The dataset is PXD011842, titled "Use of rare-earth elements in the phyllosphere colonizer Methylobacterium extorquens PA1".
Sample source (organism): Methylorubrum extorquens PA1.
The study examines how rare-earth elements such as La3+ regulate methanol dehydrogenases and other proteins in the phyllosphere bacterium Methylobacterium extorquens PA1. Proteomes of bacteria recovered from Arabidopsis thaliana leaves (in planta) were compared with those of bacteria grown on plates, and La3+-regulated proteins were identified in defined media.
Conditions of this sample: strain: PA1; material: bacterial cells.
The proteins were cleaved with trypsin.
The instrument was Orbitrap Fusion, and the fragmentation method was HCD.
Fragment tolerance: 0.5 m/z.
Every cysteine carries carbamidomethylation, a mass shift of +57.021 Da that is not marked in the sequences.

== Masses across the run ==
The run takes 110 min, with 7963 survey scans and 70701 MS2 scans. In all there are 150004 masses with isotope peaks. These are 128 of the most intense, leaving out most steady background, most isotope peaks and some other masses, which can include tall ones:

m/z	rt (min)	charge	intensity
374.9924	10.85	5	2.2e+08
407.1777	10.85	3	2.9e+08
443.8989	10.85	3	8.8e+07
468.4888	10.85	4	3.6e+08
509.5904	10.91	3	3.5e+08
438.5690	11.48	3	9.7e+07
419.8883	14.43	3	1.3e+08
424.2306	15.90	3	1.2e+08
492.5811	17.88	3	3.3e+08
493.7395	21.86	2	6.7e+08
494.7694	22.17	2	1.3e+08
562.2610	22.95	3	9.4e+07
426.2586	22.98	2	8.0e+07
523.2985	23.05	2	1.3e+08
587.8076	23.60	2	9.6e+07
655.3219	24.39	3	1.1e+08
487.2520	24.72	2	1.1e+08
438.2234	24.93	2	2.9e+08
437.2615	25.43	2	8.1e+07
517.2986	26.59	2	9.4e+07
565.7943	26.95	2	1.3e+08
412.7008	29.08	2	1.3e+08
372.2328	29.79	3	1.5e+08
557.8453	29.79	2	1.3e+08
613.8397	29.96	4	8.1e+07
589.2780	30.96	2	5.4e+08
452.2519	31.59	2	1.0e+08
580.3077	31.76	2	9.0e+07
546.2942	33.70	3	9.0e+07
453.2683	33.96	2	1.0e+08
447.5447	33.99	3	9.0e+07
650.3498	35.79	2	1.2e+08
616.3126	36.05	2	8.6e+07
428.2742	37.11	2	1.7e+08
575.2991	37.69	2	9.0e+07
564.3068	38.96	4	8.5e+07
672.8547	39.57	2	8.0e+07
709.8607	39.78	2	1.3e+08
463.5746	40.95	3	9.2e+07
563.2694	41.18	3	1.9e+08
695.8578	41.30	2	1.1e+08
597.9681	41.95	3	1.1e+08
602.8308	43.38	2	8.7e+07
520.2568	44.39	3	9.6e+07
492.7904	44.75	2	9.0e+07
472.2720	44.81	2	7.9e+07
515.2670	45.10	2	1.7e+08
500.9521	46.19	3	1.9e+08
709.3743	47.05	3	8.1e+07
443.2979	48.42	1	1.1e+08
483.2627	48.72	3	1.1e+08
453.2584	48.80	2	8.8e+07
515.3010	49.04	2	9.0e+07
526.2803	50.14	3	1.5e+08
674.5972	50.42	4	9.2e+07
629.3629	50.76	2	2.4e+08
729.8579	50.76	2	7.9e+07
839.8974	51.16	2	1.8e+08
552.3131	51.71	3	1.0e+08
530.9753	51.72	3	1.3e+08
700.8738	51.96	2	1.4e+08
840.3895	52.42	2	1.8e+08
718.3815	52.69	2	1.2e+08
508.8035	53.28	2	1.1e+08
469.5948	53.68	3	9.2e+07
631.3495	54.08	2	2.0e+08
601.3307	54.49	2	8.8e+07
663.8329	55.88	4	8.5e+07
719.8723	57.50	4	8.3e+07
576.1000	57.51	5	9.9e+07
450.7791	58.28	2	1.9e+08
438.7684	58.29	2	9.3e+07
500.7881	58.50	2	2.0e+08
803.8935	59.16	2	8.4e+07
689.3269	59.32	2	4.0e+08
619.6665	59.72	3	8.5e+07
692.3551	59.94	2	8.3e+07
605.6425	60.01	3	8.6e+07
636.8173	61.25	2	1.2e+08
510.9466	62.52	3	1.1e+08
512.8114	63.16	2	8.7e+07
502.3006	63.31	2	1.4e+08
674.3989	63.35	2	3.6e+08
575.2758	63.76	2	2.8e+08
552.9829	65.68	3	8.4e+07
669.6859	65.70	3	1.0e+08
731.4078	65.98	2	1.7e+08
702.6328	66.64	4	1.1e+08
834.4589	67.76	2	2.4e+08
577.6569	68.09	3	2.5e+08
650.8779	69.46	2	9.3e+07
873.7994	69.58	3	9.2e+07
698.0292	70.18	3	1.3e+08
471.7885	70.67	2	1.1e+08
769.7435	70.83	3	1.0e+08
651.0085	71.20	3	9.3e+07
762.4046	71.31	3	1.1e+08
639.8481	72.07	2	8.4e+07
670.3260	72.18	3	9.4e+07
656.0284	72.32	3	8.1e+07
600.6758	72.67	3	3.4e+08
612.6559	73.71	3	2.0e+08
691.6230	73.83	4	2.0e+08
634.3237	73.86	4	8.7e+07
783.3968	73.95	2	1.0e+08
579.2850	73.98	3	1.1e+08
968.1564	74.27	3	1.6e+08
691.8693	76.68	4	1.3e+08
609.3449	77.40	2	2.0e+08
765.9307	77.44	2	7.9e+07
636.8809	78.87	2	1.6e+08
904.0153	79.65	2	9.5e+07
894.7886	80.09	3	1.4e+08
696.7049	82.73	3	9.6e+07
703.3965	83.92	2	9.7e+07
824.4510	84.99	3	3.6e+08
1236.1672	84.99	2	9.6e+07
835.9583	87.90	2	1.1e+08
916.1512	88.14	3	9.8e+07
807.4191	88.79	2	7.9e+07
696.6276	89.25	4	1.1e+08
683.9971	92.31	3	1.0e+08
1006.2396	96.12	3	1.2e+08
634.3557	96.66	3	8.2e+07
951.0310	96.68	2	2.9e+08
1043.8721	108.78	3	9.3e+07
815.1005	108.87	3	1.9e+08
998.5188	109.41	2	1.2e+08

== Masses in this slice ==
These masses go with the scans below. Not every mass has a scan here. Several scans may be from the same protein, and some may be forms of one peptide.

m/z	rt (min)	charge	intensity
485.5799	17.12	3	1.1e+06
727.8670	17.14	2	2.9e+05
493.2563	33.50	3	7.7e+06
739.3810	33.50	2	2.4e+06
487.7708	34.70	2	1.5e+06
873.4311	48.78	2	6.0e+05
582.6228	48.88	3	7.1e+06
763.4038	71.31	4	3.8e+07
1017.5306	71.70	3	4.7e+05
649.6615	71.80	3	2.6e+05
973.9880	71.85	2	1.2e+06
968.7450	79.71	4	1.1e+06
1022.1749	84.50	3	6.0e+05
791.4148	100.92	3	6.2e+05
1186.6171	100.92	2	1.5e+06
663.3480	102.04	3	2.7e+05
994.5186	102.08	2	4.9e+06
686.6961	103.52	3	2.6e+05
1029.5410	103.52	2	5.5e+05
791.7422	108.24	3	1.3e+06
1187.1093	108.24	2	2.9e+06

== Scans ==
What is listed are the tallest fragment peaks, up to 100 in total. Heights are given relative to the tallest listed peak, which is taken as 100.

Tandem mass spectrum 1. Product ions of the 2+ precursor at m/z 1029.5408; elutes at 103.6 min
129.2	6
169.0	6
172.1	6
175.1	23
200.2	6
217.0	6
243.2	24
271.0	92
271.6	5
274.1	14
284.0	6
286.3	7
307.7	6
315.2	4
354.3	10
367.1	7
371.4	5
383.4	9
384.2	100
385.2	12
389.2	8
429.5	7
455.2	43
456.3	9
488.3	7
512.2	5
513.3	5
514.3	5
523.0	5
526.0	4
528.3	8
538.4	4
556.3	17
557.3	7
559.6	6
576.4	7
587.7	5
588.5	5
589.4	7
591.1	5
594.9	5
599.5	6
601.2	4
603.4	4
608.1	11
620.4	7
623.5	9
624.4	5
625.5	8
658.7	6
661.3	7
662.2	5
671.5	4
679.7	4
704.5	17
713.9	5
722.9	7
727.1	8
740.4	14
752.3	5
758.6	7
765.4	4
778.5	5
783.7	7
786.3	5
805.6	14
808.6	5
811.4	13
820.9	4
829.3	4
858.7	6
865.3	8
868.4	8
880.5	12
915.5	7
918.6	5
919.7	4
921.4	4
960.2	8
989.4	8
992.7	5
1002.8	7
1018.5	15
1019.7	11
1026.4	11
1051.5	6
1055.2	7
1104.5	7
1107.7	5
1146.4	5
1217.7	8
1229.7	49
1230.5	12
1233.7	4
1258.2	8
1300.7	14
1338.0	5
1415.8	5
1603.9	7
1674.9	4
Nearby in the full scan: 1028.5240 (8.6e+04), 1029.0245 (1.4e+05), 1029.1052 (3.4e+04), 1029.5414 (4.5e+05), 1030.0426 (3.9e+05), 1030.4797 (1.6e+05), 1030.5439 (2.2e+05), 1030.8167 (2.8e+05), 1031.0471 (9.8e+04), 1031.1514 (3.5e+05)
Sequence: [+43.0058]-GAVIATSDAPLTLTDSLDVR (0.90)
Annotated peaks:
b2	172.1
y1	175.1
a3	243.2
b3	271.0
y2	274.1
b4	384.2
b4 M+1	385.2
y3	389.2
b5	455.2
b5 M+1	456.3
a6	528.3
b6-H2O	538.4
b6	556.3
b6 M+1	557.3
y5	589.4
b7-H2O	625.5
y6	704.5
b8-H2O	740.4
b8	758.6
y7	805.6
b9-H2O	811.4
b9	829.3
y8	918.6
y11	1229.7
y12	1300.7
y13	1415.8
y15	1603.9
y16	1674.9

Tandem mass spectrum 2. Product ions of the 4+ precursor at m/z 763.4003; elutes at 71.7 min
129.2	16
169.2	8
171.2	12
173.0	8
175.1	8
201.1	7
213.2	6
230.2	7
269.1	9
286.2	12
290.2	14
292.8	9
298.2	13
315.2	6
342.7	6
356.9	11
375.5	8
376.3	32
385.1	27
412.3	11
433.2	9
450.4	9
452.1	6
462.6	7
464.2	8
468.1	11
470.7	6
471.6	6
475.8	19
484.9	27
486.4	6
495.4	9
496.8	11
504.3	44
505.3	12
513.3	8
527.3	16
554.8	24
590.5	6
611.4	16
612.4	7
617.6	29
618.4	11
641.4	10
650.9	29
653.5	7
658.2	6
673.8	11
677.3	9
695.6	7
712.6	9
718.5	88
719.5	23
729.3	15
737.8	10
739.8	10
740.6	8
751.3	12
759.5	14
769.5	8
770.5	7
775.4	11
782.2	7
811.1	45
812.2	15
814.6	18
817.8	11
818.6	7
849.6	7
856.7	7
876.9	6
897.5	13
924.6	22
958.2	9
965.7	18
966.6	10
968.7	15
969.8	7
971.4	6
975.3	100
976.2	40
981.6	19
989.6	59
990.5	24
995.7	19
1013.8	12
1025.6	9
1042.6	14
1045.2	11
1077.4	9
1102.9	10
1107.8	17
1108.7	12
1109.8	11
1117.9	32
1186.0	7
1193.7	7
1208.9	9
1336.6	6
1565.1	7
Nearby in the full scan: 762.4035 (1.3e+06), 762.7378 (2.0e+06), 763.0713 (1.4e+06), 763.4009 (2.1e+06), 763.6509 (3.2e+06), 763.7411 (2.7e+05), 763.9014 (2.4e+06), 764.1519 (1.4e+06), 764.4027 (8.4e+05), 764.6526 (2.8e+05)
Sequence: RIDPETGQAGPADKLAVNDIGDVTLTLDR (0.99)
Annotated peaks:
a1	129.2
y1	175.1
y2	290.2
b6++	356.9
b7-H2O++	376.3
b9++	484.9
y4-H2O	486.4
y9++	495.4
y4	504.3
y4 M+1	505.3
b10++	513.3
b5	611.4
b5 M+1	612.4
y5	617.6
y5 M+1	618.4
y6	718.5
y6 M+1	719.5
y14++ or b7-H2O	751.3
b7	769.5
b15++	775.4
b16++	811.1
b8	897.5
b9	968.7
b9 M+1	969.8
b19++	975.3
y9	989.6
y9 M+1	990.5
y19++	1013.8
b10	1025.6
b22++	1117.9
b12	1193.7
b24-H2O++	1208.9

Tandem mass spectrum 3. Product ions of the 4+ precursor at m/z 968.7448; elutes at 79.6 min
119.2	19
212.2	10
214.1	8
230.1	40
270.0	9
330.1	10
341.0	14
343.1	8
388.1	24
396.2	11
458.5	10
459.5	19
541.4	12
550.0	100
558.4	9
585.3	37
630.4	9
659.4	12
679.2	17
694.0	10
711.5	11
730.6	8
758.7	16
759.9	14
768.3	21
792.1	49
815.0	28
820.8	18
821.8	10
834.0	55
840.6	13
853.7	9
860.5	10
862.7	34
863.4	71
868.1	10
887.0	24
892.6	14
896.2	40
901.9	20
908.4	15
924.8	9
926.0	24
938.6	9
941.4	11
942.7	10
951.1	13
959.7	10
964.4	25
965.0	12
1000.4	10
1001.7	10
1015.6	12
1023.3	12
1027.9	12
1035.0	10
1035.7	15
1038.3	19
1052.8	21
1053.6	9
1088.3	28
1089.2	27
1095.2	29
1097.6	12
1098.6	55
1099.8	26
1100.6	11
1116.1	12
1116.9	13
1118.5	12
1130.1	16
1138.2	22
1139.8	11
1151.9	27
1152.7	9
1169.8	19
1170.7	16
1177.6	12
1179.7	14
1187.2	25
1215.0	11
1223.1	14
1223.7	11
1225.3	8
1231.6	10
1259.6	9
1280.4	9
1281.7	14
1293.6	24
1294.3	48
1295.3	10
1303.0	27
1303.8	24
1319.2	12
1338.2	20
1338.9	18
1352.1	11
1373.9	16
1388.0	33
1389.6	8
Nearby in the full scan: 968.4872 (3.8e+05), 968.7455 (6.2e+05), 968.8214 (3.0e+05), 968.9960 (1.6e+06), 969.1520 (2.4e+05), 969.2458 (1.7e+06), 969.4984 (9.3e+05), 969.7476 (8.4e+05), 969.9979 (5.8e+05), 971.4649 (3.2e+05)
Sequence: MPVQWVNRPNSDFRGFSGLIASGSVAPGDAVTVAPSGK (0.99)
Annotated peaks:
y5++	230.1
y4	388.1
y12++	550.0
y6	558.4
y13++	585.3
y7	659.4
b21+++	792.1
parent-H2O++++	964.4
y11	1001.7
b19++	1095.2
y12	1098.6
y12 M+1	1099.8
y13	1169.8
y13 M+1	1170.7
b21++	1187.2
b24++	1303.0
b25++	1352.1
b26++	1388.0

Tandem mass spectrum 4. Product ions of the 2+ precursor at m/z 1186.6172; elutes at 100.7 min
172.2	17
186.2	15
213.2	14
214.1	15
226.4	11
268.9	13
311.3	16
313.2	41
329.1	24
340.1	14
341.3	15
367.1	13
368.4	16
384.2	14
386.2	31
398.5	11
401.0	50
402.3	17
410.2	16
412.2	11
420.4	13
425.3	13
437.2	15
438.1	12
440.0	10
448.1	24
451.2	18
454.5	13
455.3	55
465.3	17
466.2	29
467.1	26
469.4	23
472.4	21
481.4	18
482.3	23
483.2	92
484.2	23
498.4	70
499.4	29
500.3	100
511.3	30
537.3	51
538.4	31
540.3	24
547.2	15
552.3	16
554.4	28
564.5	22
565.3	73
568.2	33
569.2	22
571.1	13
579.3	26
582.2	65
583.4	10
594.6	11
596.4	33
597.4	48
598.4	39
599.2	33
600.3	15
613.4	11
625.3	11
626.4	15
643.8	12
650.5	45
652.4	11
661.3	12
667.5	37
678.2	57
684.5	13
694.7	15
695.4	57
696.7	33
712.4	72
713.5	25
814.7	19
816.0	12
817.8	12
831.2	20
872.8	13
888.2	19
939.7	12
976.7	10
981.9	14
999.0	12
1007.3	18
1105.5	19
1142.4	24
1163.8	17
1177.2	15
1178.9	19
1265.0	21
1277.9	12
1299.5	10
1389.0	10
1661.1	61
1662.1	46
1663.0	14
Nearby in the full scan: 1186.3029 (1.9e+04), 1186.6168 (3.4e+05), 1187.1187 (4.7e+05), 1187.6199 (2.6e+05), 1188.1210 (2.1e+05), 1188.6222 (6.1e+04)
Sequence: NGDNVVLPGTAATWYTDVPLLR (0.90)
Annotated peaks:
b2	172.2
b4-NH3	384.2
b4	401.0
b5-H2O	482.3
b5-NH3	483.2
b5-NH3 M+1	484.2
y4	498.4
y4 M+1	499.4
b5	500.3
b6-NH3	582.2
y5	597.4
a7	684.5
b7-NH3	695.4
y6 or b7	712.4
y15++	831.2
y8	976.7
y15	1661.1
y15 M+1	1662.1

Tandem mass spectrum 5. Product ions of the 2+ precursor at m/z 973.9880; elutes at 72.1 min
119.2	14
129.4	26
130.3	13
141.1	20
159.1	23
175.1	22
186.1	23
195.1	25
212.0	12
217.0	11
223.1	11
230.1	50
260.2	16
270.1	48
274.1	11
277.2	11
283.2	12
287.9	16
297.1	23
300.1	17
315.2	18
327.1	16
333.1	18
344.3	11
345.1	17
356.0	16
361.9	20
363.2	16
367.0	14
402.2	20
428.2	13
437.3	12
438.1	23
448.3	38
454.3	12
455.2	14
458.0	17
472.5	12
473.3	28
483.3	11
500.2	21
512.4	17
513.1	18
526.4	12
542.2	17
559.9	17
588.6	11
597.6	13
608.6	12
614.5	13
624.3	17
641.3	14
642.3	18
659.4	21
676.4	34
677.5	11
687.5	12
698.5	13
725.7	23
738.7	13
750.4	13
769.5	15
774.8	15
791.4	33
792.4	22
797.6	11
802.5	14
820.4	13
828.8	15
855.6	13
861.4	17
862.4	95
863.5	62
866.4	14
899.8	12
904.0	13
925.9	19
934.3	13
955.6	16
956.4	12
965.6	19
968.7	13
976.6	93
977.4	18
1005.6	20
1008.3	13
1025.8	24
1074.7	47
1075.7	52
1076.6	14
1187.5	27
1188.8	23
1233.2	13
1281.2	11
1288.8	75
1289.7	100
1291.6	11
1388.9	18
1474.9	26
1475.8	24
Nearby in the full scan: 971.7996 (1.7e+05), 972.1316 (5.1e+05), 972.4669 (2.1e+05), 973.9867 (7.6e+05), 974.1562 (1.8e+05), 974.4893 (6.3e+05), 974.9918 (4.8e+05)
Sequence: ASEGQSVTLVLADEVDASR (0.99)
Annotated peaks:
b2-H2O	141.1
b2	159.1
y1	175.1
a3	260.2
b3-H2O	270.1
y3-H2O	315.2
b4-H2O	327.1
b4	345.1
y4	448.3
b5-H2O	455.2
b5	473.3
b6-H2O	542.2
b7-H2O	641.3
b7-NH3	642.3
b7	659.4
y6	676.4
y6 M+1	677.5
y7	791.4
y7 M+1	792.4
y8	862.4
y8 M+1	863.5
b10-NH3	955.6
b10-NH3 M+1	956.4
y10	1074.7
y12	1288.8
y14	1474.9
y14 M+1	1475.8

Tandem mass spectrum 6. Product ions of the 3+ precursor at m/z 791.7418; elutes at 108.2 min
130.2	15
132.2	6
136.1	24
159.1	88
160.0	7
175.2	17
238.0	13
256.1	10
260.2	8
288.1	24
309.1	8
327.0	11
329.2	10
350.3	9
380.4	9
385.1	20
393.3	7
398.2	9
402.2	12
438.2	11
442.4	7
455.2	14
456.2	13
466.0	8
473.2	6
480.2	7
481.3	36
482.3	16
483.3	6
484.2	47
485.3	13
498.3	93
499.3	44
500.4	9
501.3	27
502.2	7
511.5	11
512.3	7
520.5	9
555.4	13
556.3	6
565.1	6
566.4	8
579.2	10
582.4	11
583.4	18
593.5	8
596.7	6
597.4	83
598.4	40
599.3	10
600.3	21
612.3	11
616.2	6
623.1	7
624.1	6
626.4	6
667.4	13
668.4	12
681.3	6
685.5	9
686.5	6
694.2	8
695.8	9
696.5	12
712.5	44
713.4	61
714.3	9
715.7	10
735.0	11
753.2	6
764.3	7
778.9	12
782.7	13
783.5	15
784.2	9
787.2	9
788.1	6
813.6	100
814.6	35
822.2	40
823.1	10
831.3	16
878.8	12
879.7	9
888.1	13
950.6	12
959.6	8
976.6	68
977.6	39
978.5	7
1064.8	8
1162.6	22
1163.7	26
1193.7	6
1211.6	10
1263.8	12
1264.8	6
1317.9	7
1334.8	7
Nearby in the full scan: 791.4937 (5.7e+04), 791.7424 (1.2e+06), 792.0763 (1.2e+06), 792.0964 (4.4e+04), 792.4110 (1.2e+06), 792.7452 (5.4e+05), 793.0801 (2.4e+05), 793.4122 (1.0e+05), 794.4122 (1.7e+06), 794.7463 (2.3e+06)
Compared with scan 4, this peptide measures about 0.98 Da heavier. Shared peaks include that scan's y4, y5 and y8.
Sequence: N[+0.9840]GDNVVLPGTAATWYTDVPLLR (0.85); else NGDN[+0.9840]VVLPGTAATWYTDVPLLR (0.10)
Too few site-determining ions to place the modification firmly.
Annotated peaks (top candidate):
imm. Y	136.1
imm. W	159.1
y1	175.2
a3	260.2
b3	288.1
b4-NH3	385.1
b4	402.2
a5	473.2
b5-NH3	484.2
b5-NH3 M+1	485.3
y4	498.3
b5	501.3
b5 M+1	502.2
b11-H2O++	511.5
b11++	520.5
y5	597.4
y5 M+1	598.4
b6	600.3
y6	712.5
b7	713.4
b7 M+1	714.3
y14++	782.7
y7	813.6
y7 M+1	814.6
y15++ or b16++	831.3
b10-H2O	950.6
y8-NH3	959.6
y8	976.6
y8 M+1	977.6
y9	1162.6
b13	1211.6
y10	1263.8
y10 M+1	1264.8
y11	1334.8

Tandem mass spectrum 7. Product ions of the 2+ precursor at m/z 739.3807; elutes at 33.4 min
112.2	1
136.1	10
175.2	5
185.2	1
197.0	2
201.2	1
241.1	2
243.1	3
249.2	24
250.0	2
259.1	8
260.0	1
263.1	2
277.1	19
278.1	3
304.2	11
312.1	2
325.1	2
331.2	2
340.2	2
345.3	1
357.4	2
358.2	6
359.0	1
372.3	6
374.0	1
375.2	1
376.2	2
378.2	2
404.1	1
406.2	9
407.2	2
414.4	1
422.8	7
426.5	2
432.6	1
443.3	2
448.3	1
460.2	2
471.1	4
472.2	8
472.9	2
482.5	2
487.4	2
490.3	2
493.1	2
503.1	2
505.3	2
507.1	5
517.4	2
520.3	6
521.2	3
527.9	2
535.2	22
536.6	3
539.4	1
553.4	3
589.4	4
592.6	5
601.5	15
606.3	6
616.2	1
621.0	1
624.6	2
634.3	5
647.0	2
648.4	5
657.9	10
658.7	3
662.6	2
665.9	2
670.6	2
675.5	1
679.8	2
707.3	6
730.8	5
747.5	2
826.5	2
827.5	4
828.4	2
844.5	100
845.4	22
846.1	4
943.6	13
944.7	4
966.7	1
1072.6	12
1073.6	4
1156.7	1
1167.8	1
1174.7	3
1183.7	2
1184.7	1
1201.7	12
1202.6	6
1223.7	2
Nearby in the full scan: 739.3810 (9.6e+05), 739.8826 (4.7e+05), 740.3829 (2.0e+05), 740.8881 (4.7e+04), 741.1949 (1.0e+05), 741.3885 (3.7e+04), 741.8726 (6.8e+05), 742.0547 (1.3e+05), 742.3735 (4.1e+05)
Sequence: YLEEVPVKSEER (0.99)
Annotated peaks:
y1	175.2
a2	249.2
b2-H2O	259.1
b2	277.1
y2	304.2
b3	406.2
b3 M+1	407.2
y7++	422.8
y8++	472.2
b4-H2O	517.4
y4	520.3
b4	535.2
y10++	601.5
a5	606.3
b5	634.3
y5	648.4
y11++	657.9
y6	747.5
y7-NH3	827.5
y7-NH3 M+1	828.4
y7	844.5
y7 M+1	845.4
y8	943.6
y8 M+1	944.7
y9	1072.6
y9 M+1	1073.6
b10	1174.7
y10-H2O	1183.7
y10-H2O M+1	1184.7
y10	1201.7
y10 M+1	1202.6

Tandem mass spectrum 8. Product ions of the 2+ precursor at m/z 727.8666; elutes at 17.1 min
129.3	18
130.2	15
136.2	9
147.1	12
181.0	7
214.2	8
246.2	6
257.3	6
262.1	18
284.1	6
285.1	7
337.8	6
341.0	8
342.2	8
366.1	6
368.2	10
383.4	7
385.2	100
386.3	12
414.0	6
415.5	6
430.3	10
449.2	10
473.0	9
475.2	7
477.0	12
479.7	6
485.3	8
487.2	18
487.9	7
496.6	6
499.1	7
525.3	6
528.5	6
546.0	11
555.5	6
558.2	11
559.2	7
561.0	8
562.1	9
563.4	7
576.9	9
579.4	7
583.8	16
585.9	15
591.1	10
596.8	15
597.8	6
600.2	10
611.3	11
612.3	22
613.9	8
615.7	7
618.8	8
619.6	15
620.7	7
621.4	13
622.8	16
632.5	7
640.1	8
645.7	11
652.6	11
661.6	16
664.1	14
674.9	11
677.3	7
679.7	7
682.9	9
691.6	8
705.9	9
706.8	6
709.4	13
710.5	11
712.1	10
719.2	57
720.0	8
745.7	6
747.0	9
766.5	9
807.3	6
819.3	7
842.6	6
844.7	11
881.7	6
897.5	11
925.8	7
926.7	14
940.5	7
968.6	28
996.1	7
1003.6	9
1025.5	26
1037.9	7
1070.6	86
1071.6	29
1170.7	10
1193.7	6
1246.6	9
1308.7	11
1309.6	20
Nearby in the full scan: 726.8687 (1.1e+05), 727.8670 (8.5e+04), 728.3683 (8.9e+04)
Against scan 2, the neutral mass is about 1595.85 Da lighter. Shared peaks include scan 2's b5, b8, b9, b10 and b12.
Sequence: RIDPETGQAGPADK (0.99)
Annotated peaks:
y1	147.1
y2	262.1
b3-NH3	368.2
b3	385.2
b3 M+1	386.3
y4	430.3
y5	487.2
y6	558.2
b5	611.3
parent-H2O++	719.2
b8	897.5
a9	940.5
b9	968.6
b10	1025.5
y11	1070.6
y11 M+1	1071.6
b12	1193.7
b13	1308.7

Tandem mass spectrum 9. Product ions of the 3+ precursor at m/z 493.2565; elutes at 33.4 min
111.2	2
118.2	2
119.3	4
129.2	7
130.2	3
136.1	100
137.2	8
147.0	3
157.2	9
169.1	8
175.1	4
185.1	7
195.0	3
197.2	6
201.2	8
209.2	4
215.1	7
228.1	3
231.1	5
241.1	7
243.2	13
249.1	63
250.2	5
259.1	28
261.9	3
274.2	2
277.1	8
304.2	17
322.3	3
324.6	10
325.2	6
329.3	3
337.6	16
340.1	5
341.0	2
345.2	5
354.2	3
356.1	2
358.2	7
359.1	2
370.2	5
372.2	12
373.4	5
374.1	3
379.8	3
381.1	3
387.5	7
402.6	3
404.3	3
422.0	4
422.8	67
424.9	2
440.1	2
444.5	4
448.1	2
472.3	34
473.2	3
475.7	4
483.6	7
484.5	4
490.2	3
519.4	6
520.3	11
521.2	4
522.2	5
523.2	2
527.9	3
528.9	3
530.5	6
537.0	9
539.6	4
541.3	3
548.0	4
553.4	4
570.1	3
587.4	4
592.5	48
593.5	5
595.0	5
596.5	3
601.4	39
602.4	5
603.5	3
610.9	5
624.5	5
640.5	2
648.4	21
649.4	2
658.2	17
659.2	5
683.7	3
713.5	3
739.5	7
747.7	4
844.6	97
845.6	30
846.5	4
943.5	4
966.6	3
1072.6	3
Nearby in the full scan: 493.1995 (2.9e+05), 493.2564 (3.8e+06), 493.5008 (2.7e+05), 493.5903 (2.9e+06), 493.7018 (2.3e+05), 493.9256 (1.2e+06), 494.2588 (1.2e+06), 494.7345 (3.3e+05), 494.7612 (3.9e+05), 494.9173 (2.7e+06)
The same neutral mass as scan 7, in a different charge state and at about the same time. Shared peaks include scan 7's y5, y7, y7++, y8, y8++, y9, y10++ and y11++.
Sequence: YLEEVPVKSEER (0.99)
Annotated peaks:
imm. Y	136.1
y1-H2O	157.2
y1	175.1
a2	249.1
b2-H2O	259.1
b2	277.1
y2	304.2
y5++	324.6
y7++	422.8
y8++	472.3
y4	520.3
y4 M+1	521.2
y9++	537.0
y10-H2O++	592.5
y10++	601.4
y5	648.4
y5 M+1	649.4
y11++	658.2
y7	844.6
y7 M+1	845.6
y8	943.5
y9	1072.6

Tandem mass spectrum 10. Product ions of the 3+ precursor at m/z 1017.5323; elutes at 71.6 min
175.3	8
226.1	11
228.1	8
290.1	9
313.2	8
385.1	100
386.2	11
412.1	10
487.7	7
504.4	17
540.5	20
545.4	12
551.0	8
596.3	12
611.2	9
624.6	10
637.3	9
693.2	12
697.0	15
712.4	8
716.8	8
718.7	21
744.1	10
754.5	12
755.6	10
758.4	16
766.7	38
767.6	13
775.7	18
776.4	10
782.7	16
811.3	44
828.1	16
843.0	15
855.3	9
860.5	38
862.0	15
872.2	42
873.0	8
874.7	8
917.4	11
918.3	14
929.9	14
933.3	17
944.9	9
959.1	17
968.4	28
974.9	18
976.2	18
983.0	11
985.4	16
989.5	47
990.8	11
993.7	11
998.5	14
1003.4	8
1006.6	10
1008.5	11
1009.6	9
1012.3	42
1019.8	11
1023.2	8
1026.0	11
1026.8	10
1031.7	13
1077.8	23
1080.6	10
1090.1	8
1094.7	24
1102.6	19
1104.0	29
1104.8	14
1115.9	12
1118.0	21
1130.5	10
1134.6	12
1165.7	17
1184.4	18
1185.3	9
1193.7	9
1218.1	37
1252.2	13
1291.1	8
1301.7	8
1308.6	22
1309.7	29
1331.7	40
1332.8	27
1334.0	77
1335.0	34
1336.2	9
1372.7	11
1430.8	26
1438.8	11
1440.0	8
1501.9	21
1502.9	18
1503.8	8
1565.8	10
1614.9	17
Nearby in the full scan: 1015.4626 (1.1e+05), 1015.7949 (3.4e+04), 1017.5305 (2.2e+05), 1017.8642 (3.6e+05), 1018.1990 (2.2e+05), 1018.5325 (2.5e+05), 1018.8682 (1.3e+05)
The same neutral mass as scan 2, at another charge and at about the same time. The peaks in common include that scan's b15++, b16++, b19++, b22++, y1, y2, y4 and y9.
Sequence: RIDPETGQAGPADKLAVNDIGDVTLTLDR (0.99)
Annotated peaks:
y1	175.3
y2	290.1
b3 or b7++	385.1
y4	504.4
b5	611.2
b6	712.4
b15-H2O++	766.7
b15++	775.7
b16++	811.3
b17++	860.5
y16++	872.2
b18++	917.4
y17++	929.9
b9	968.4
b19++	974.9
y9	989.5
b10-NH3	1008.5
b20++	1031.7
y21++	1077.8
y10	1102.6
b22++	1118.0
b12	1193.7
b13	1308.6
y12	1331.7
y12 M+1	1332.8
y26++	1334.0
y13	1430.8
b28++ or y28-H2O++	1438.8
y14	1501.9
y14 M+1	1502.9
y15	1614.9

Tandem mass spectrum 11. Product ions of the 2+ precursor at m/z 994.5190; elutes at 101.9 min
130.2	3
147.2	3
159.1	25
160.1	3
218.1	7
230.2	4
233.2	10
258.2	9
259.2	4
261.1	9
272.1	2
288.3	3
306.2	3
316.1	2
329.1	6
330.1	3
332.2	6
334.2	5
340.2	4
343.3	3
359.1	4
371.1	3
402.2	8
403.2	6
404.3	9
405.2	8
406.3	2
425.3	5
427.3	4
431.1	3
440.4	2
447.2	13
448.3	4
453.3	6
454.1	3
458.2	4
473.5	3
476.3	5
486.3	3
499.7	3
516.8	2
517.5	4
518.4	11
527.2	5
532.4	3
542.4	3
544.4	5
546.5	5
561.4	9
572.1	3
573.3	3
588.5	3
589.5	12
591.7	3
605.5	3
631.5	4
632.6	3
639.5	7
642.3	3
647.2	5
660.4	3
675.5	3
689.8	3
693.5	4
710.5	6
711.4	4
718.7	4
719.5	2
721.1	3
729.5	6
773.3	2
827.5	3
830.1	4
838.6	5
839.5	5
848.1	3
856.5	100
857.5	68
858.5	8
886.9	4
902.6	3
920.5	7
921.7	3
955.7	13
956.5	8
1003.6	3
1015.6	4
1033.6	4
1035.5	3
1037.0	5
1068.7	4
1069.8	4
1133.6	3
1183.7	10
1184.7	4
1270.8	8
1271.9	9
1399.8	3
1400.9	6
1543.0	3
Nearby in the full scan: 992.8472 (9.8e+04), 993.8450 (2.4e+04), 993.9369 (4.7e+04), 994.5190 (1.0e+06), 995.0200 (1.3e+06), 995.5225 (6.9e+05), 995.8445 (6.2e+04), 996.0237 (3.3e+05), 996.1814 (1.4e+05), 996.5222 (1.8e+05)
Sequence: LFWAAESDLVPGANLWAK (0.99)
Annotated peaks:
y1-NH3	130.2
y1	147.2
imm. W	159.1
y2	218.1
a2	233.2
b2	261.1
y3	404.3
b3	447.2
b3 M+1	448.3
b4	518.4
a5	561.4
b5	589.5
y5	631.5
y8-H2O	838.6
y8-NH3	839.5
y8	856.5
y8 M+1	857.5
b8	920.5
y9	955.7
y9 M+1	956.5
b9-H2O	1015.6
b9	1033.6
y10	1068.7
y11	1183.7
y11 M+1	1184.7
y12	1270.8
y13	1399.8

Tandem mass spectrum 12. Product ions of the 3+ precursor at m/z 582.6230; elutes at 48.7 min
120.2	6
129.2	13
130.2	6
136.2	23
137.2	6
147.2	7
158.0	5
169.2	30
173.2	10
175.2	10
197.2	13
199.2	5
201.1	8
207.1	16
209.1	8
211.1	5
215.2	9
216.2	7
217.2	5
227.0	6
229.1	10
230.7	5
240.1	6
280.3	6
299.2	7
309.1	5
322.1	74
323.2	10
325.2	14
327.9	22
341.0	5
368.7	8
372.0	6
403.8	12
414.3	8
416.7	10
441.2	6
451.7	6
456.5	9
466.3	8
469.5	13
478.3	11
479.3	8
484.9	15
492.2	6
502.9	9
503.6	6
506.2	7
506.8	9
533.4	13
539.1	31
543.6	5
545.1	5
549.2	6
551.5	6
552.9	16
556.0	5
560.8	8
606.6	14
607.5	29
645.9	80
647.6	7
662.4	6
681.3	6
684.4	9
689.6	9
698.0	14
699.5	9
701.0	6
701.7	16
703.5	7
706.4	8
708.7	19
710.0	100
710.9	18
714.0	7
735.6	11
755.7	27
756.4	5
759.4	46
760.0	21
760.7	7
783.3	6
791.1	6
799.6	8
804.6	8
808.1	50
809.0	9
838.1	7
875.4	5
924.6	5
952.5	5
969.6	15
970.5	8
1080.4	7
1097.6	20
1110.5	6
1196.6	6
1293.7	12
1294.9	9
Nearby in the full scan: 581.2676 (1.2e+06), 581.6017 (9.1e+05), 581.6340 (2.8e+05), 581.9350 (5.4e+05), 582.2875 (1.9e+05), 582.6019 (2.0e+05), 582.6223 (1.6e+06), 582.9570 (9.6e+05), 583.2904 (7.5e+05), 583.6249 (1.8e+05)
Sequence: MPVQWVNRPNSDFR (0.99)
Annotated peaks:
imm. F	120.2
y1	175.2
a2	201.1
b2-H2O	211.1
b2	229.1
y2	322.1
y13+++	539.1
y9++	552.9
y10++	645.9
y11++	710.0
y12++	759.4
y13++	808.1

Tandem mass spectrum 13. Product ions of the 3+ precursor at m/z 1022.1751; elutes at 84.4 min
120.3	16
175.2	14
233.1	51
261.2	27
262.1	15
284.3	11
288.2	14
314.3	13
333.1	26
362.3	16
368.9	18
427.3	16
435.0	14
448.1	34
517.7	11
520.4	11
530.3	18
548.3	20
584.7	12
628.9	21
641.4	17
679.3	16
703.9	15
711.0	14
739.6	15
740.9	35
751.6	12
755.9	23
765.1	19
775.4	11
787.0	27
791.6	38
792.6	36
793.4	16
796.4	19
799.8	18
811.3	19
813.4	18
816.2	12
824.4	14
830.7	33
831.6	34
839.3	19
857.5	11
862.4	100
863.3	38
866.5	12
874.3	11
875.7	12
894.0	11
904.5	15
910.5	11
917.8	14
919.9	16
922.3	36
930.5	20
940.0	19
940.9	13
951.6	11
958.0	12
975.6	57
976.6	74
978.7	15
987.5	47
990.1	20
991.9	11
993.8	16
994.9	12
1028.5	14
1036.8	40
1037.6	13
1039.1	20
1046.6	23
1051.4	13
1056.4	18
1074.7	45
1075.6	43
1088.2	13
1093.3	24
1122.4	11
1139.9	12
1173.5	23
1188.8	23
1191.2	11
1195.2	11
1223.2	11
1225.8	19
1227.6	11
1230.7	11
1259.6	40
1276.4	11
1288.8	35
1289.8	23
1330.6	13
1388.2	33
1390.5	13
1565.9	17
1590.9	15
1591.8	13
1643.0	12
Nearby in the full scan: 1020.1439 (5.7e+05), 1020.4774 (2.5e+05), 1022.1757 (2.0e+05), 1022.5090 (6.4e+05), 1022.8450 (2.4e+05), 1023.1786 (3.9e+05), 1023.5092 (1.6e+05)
Compared with scan 5, this peptide measures about 1117.54 Da heavier. Shared peaks include scan 5's y1, y4, y7, y8, y10 and y12. Shifted by that mass: scan 5's b5 to 1590.9 (b15 here).
Sequence: IFTADGDLERASEGQSVTLVLADEVDASR (0.99)
Annotated peaks:
imm. F	120.3
y1	175.2
a2	233.1
b2	261.2
y3	333.1
b3	362.3
y4	448.1
a5	520.4
y5-NH3 or b5-H2O	530.3
b5	548.3
b15-H2O++	787.0
y7	791.6
y16++	830.7
y8	862.4
y8 M+1	863.3
y9	975.6
b20-H2O++	1036.8
y10	1074.7
b21-H2O++	1093.3
y22++	1173.5
b23++	1195.2
y23++	1230.7
b24++ or y24++	1259.6
y12	1288.8
y12 M+1	1289.8
b15	1590.9
b15 M+1	1591.8

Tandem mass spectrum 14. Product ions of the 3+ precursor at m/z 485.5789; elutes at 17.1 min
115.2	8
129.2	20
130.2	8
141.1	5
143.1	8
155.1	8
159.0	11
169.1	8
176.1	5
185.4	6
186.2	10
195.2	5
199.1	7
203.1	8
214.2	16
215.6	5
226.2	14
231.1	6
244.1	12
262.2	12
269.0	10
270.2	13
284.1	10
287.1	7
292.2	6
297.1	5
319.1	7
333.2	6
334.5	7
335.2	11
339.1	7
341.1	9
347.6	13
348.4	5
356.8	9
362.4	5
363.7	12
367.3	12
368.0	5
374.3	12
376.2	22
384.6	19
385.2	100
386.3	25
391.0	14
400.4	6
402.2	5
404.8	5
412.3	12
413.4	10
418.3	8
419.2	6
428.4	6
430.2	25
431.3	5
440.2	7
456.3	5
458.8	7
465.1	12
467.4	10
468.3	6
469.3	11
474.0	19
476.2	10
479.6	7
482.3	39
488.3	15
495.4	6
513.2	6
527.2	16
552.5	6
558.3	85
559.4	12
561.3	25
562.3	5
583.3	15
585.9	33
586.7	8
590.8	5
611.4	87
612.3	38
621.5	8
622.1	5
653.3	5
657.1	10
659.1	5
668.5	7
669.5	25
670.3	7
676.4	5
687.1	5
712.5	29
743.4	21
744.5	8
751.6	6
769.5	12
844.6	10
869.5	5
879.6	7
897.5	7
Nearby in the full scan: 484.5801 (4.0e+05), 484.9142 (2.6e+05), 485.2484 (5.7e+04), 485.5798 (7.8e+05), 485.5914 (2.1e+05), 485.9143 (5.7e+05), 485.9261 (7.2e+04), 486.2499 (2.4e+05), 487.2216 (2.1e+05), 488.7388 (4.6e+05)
The same neutral mass as scan 8, at another charge and at about the same time. Recurring here: scan 8's b5, b8, y2, y4 and y6.
Sequence: RIDPETGQAGPADK (0.99)
Annotated peaks:
a1	129.2
y2	262.2
b2	270.2
y3	333.2
b6++	356.8
b7-H2O++	376.2
b3 or b7++	385.2
y4	430.2
y4 M+1	431.3
y5-H2O	469.3
b4	482.3
y6	558.3
y6 M+1	559.4
a5	583.3
b5	611.4
b5 M+1	612.3
b6	712.5
y8	743.4
y8 M+1	744.5
y9	844.6
b8	897.5

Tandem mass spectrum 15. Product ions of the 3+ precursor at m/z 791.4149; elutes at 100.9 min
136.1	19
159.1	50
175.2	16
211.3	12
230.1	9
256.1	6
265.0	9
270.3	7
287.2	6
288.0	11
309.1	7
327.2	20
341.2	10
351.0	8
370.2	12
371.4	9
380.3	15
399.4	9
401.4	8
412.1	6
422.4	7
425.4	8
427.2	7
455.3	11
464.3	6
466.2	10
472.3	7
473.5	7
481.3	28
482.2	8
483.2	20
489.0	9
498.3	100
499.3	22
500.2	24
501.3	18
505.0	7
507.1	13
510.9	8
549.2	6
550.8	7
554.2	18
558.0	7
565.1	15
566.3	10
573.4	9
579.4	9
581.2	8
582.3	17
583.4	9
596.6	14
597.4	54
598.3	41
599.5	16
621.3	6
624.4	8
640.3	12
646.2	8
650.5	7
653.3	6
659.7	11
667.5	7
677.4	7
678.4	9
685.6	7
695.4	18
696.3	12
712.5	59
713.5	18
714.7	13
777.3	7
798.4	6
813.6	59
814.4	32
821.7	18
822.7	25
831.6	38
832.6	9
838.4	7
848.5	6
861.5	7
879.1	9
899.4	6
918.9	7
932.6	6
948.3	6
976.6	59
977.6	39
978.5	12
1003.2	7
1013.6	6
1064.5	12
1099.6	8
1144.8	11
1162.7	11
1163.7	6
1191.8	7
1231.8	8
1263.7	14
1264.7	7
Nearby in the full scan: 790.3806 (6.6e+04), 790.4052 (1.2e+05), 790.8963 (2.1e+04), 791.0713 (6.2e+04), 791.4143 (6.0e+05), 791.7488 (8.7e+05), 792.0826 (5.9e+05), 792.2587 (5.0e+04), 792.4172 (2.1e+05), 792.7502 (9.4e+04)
Same neutral mass as scan 4, at another charge and at about the same time. Shared peaks include that scan's b5, y4, y5 and y8.
Sequence: NGDNVVLPGTAATWYTDVPLLR (0.99)
Annotated peaks:
imm. Y	136.1
imm. W	159.1
y1	175.2
b3	287.2
y3	401.4
a5	472.3
y8++	489.0
y4	498.3
y4 M+1	499.3
b5	500.2
b11-H2O++	510.9
b6-NH3	582.3
b6-NH3 M+1	583.4
y5	597.4
b7-NH3 or y6-NH3	695.4
y6 or b7	712.5
y7	813.6
y7 M+1	814.4
b9-H2O	848.5
y8	976.6
y8 M+1	977.6
b21++	1099.6
y9	1162.7
y9 M+1	1163.7
y10	1263.7
y10 M+1	1264.7

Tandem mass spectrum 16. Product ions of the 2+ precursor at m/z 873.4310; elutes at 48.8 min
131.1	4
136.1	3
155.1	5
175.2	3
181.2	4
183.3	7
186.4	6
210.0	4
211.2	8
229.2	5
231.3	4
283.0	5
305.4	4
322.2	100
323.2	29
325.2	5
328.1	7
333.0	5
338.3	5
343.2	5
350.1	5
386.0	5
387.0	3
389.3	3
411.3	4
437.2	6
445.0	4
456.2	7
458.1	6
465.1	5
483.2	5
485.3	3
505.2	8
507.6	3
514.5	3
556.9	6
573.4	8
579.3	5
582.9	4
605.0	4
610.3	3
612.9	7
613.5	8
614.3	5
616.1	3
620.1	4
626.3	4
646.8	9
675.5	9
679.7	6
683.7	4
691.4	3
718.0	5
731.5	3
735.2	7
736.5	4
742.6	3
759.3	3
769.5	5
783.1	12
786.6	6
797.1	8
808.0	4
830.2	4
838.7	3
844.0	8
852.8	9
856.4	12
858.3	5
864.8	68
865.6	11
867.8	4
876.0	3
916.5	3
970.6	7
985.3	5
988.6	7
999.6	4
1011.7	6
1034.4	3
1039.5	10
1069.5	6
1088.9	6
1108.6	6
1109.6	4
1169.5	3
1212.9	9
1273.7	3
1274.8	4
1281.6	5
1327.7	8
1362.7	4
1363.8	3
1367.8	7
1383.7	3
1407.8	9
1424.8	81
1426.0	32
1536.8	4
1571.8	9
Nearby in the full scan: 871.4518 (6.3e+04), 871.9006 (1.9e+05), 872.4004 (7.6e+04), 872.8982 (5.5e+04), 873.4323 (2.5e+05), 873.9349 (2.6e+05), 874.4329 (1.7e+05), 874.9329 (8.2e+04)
The same neutral mass as scan 12, in a different charge state and at about the same time. Shared peaks include scan 12's b2, y1 and y2.
Sequence: MPVQWVNRPNSDFR (0.99)
Annotated peaks:
y1	175.2
b2-H2O	211.2
b2	229.2
y2	322.2
b3	328.1
y3	437.2
b4	456.2
parent-H2O++	864.8
b8	1011.7
b9	1108.6
b9 M+1	1109.6
b12-NH3	1407.8
b12	1424.8
b13	1571.8

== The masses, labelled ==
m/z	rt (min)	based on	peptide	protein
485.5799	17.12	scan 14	RIDPETGQAGPADK	cysN
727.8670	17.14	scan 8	RIDPETGQAGPADK	cysN
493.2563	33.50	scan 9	YLEEVPVKSEER	cysN
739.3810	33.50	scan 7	YLEEVPVKSEER	cysN
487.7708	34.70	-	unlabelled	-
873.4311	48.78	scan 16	MPVQWVNRPNSDFR	cysN
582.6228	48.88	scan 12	MPVQWVNRPNSDFR	cysN
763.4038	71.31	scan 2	RIDPETGQAGPADKLAVNDIGDVTLTLDR	cysN
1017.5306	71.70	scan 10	RIDPETGQAGPADKLAVNDIGDVTLTLDR	cysN
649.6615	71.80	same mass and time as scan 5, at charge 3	ASEGQSVTLVLADEVDASR	cysN
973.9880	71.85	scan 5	ASEGQSVTLVLADEVDASR	cysN
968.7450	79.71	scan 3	MPVQWVNRPNSDFRGFSGLIASGSVAPGDAVTVAPSGK	cysN
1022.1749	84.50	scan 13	IFTADGDLERASEGQSVTLVLADEVDASR	cysN
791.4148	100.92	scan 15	NGDNVVLPGTAATWYTDVPLLR	cysN
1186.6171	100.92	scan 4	NGDNVVLPGTAATWYTDVPLLR	cysN
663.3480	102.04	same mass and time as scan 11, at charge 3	LFWAAESDLVPGANLWAK	cysN
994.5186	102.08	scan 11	LFWAAESDLVPGANLWAK	cysN
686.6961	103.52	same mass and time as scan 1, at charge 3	[+43.0058]-GAVIATSDAPLTLTDSLDVR	cysN
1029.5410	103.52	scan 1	[+43.0058]-GAVIATSDAPLTLTDSLDVR	cysN
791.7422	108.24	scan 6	N[+0.9840]GDNVVLPGTAATWYTDVPLLR (site uncertain)	cysN
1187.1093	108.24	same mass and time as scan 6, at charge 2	N[+0.9840]GDNVVLPGTAATWYTDVPLLR (site uncertain)	cysN

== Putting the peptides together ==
- Scans 1, 2, 3, 4, 5, 6, 7, 8, 9, 10, 11, 12, 13, 14, 15 and 16: 10 peptides of Sulfate adenylyltransferase subunit 1 (cysN, A9W4X1, Methylorubrum extorquens). These scans cover residues 205-238, 244-281, 288-354 and 370-398 of its 469 residues.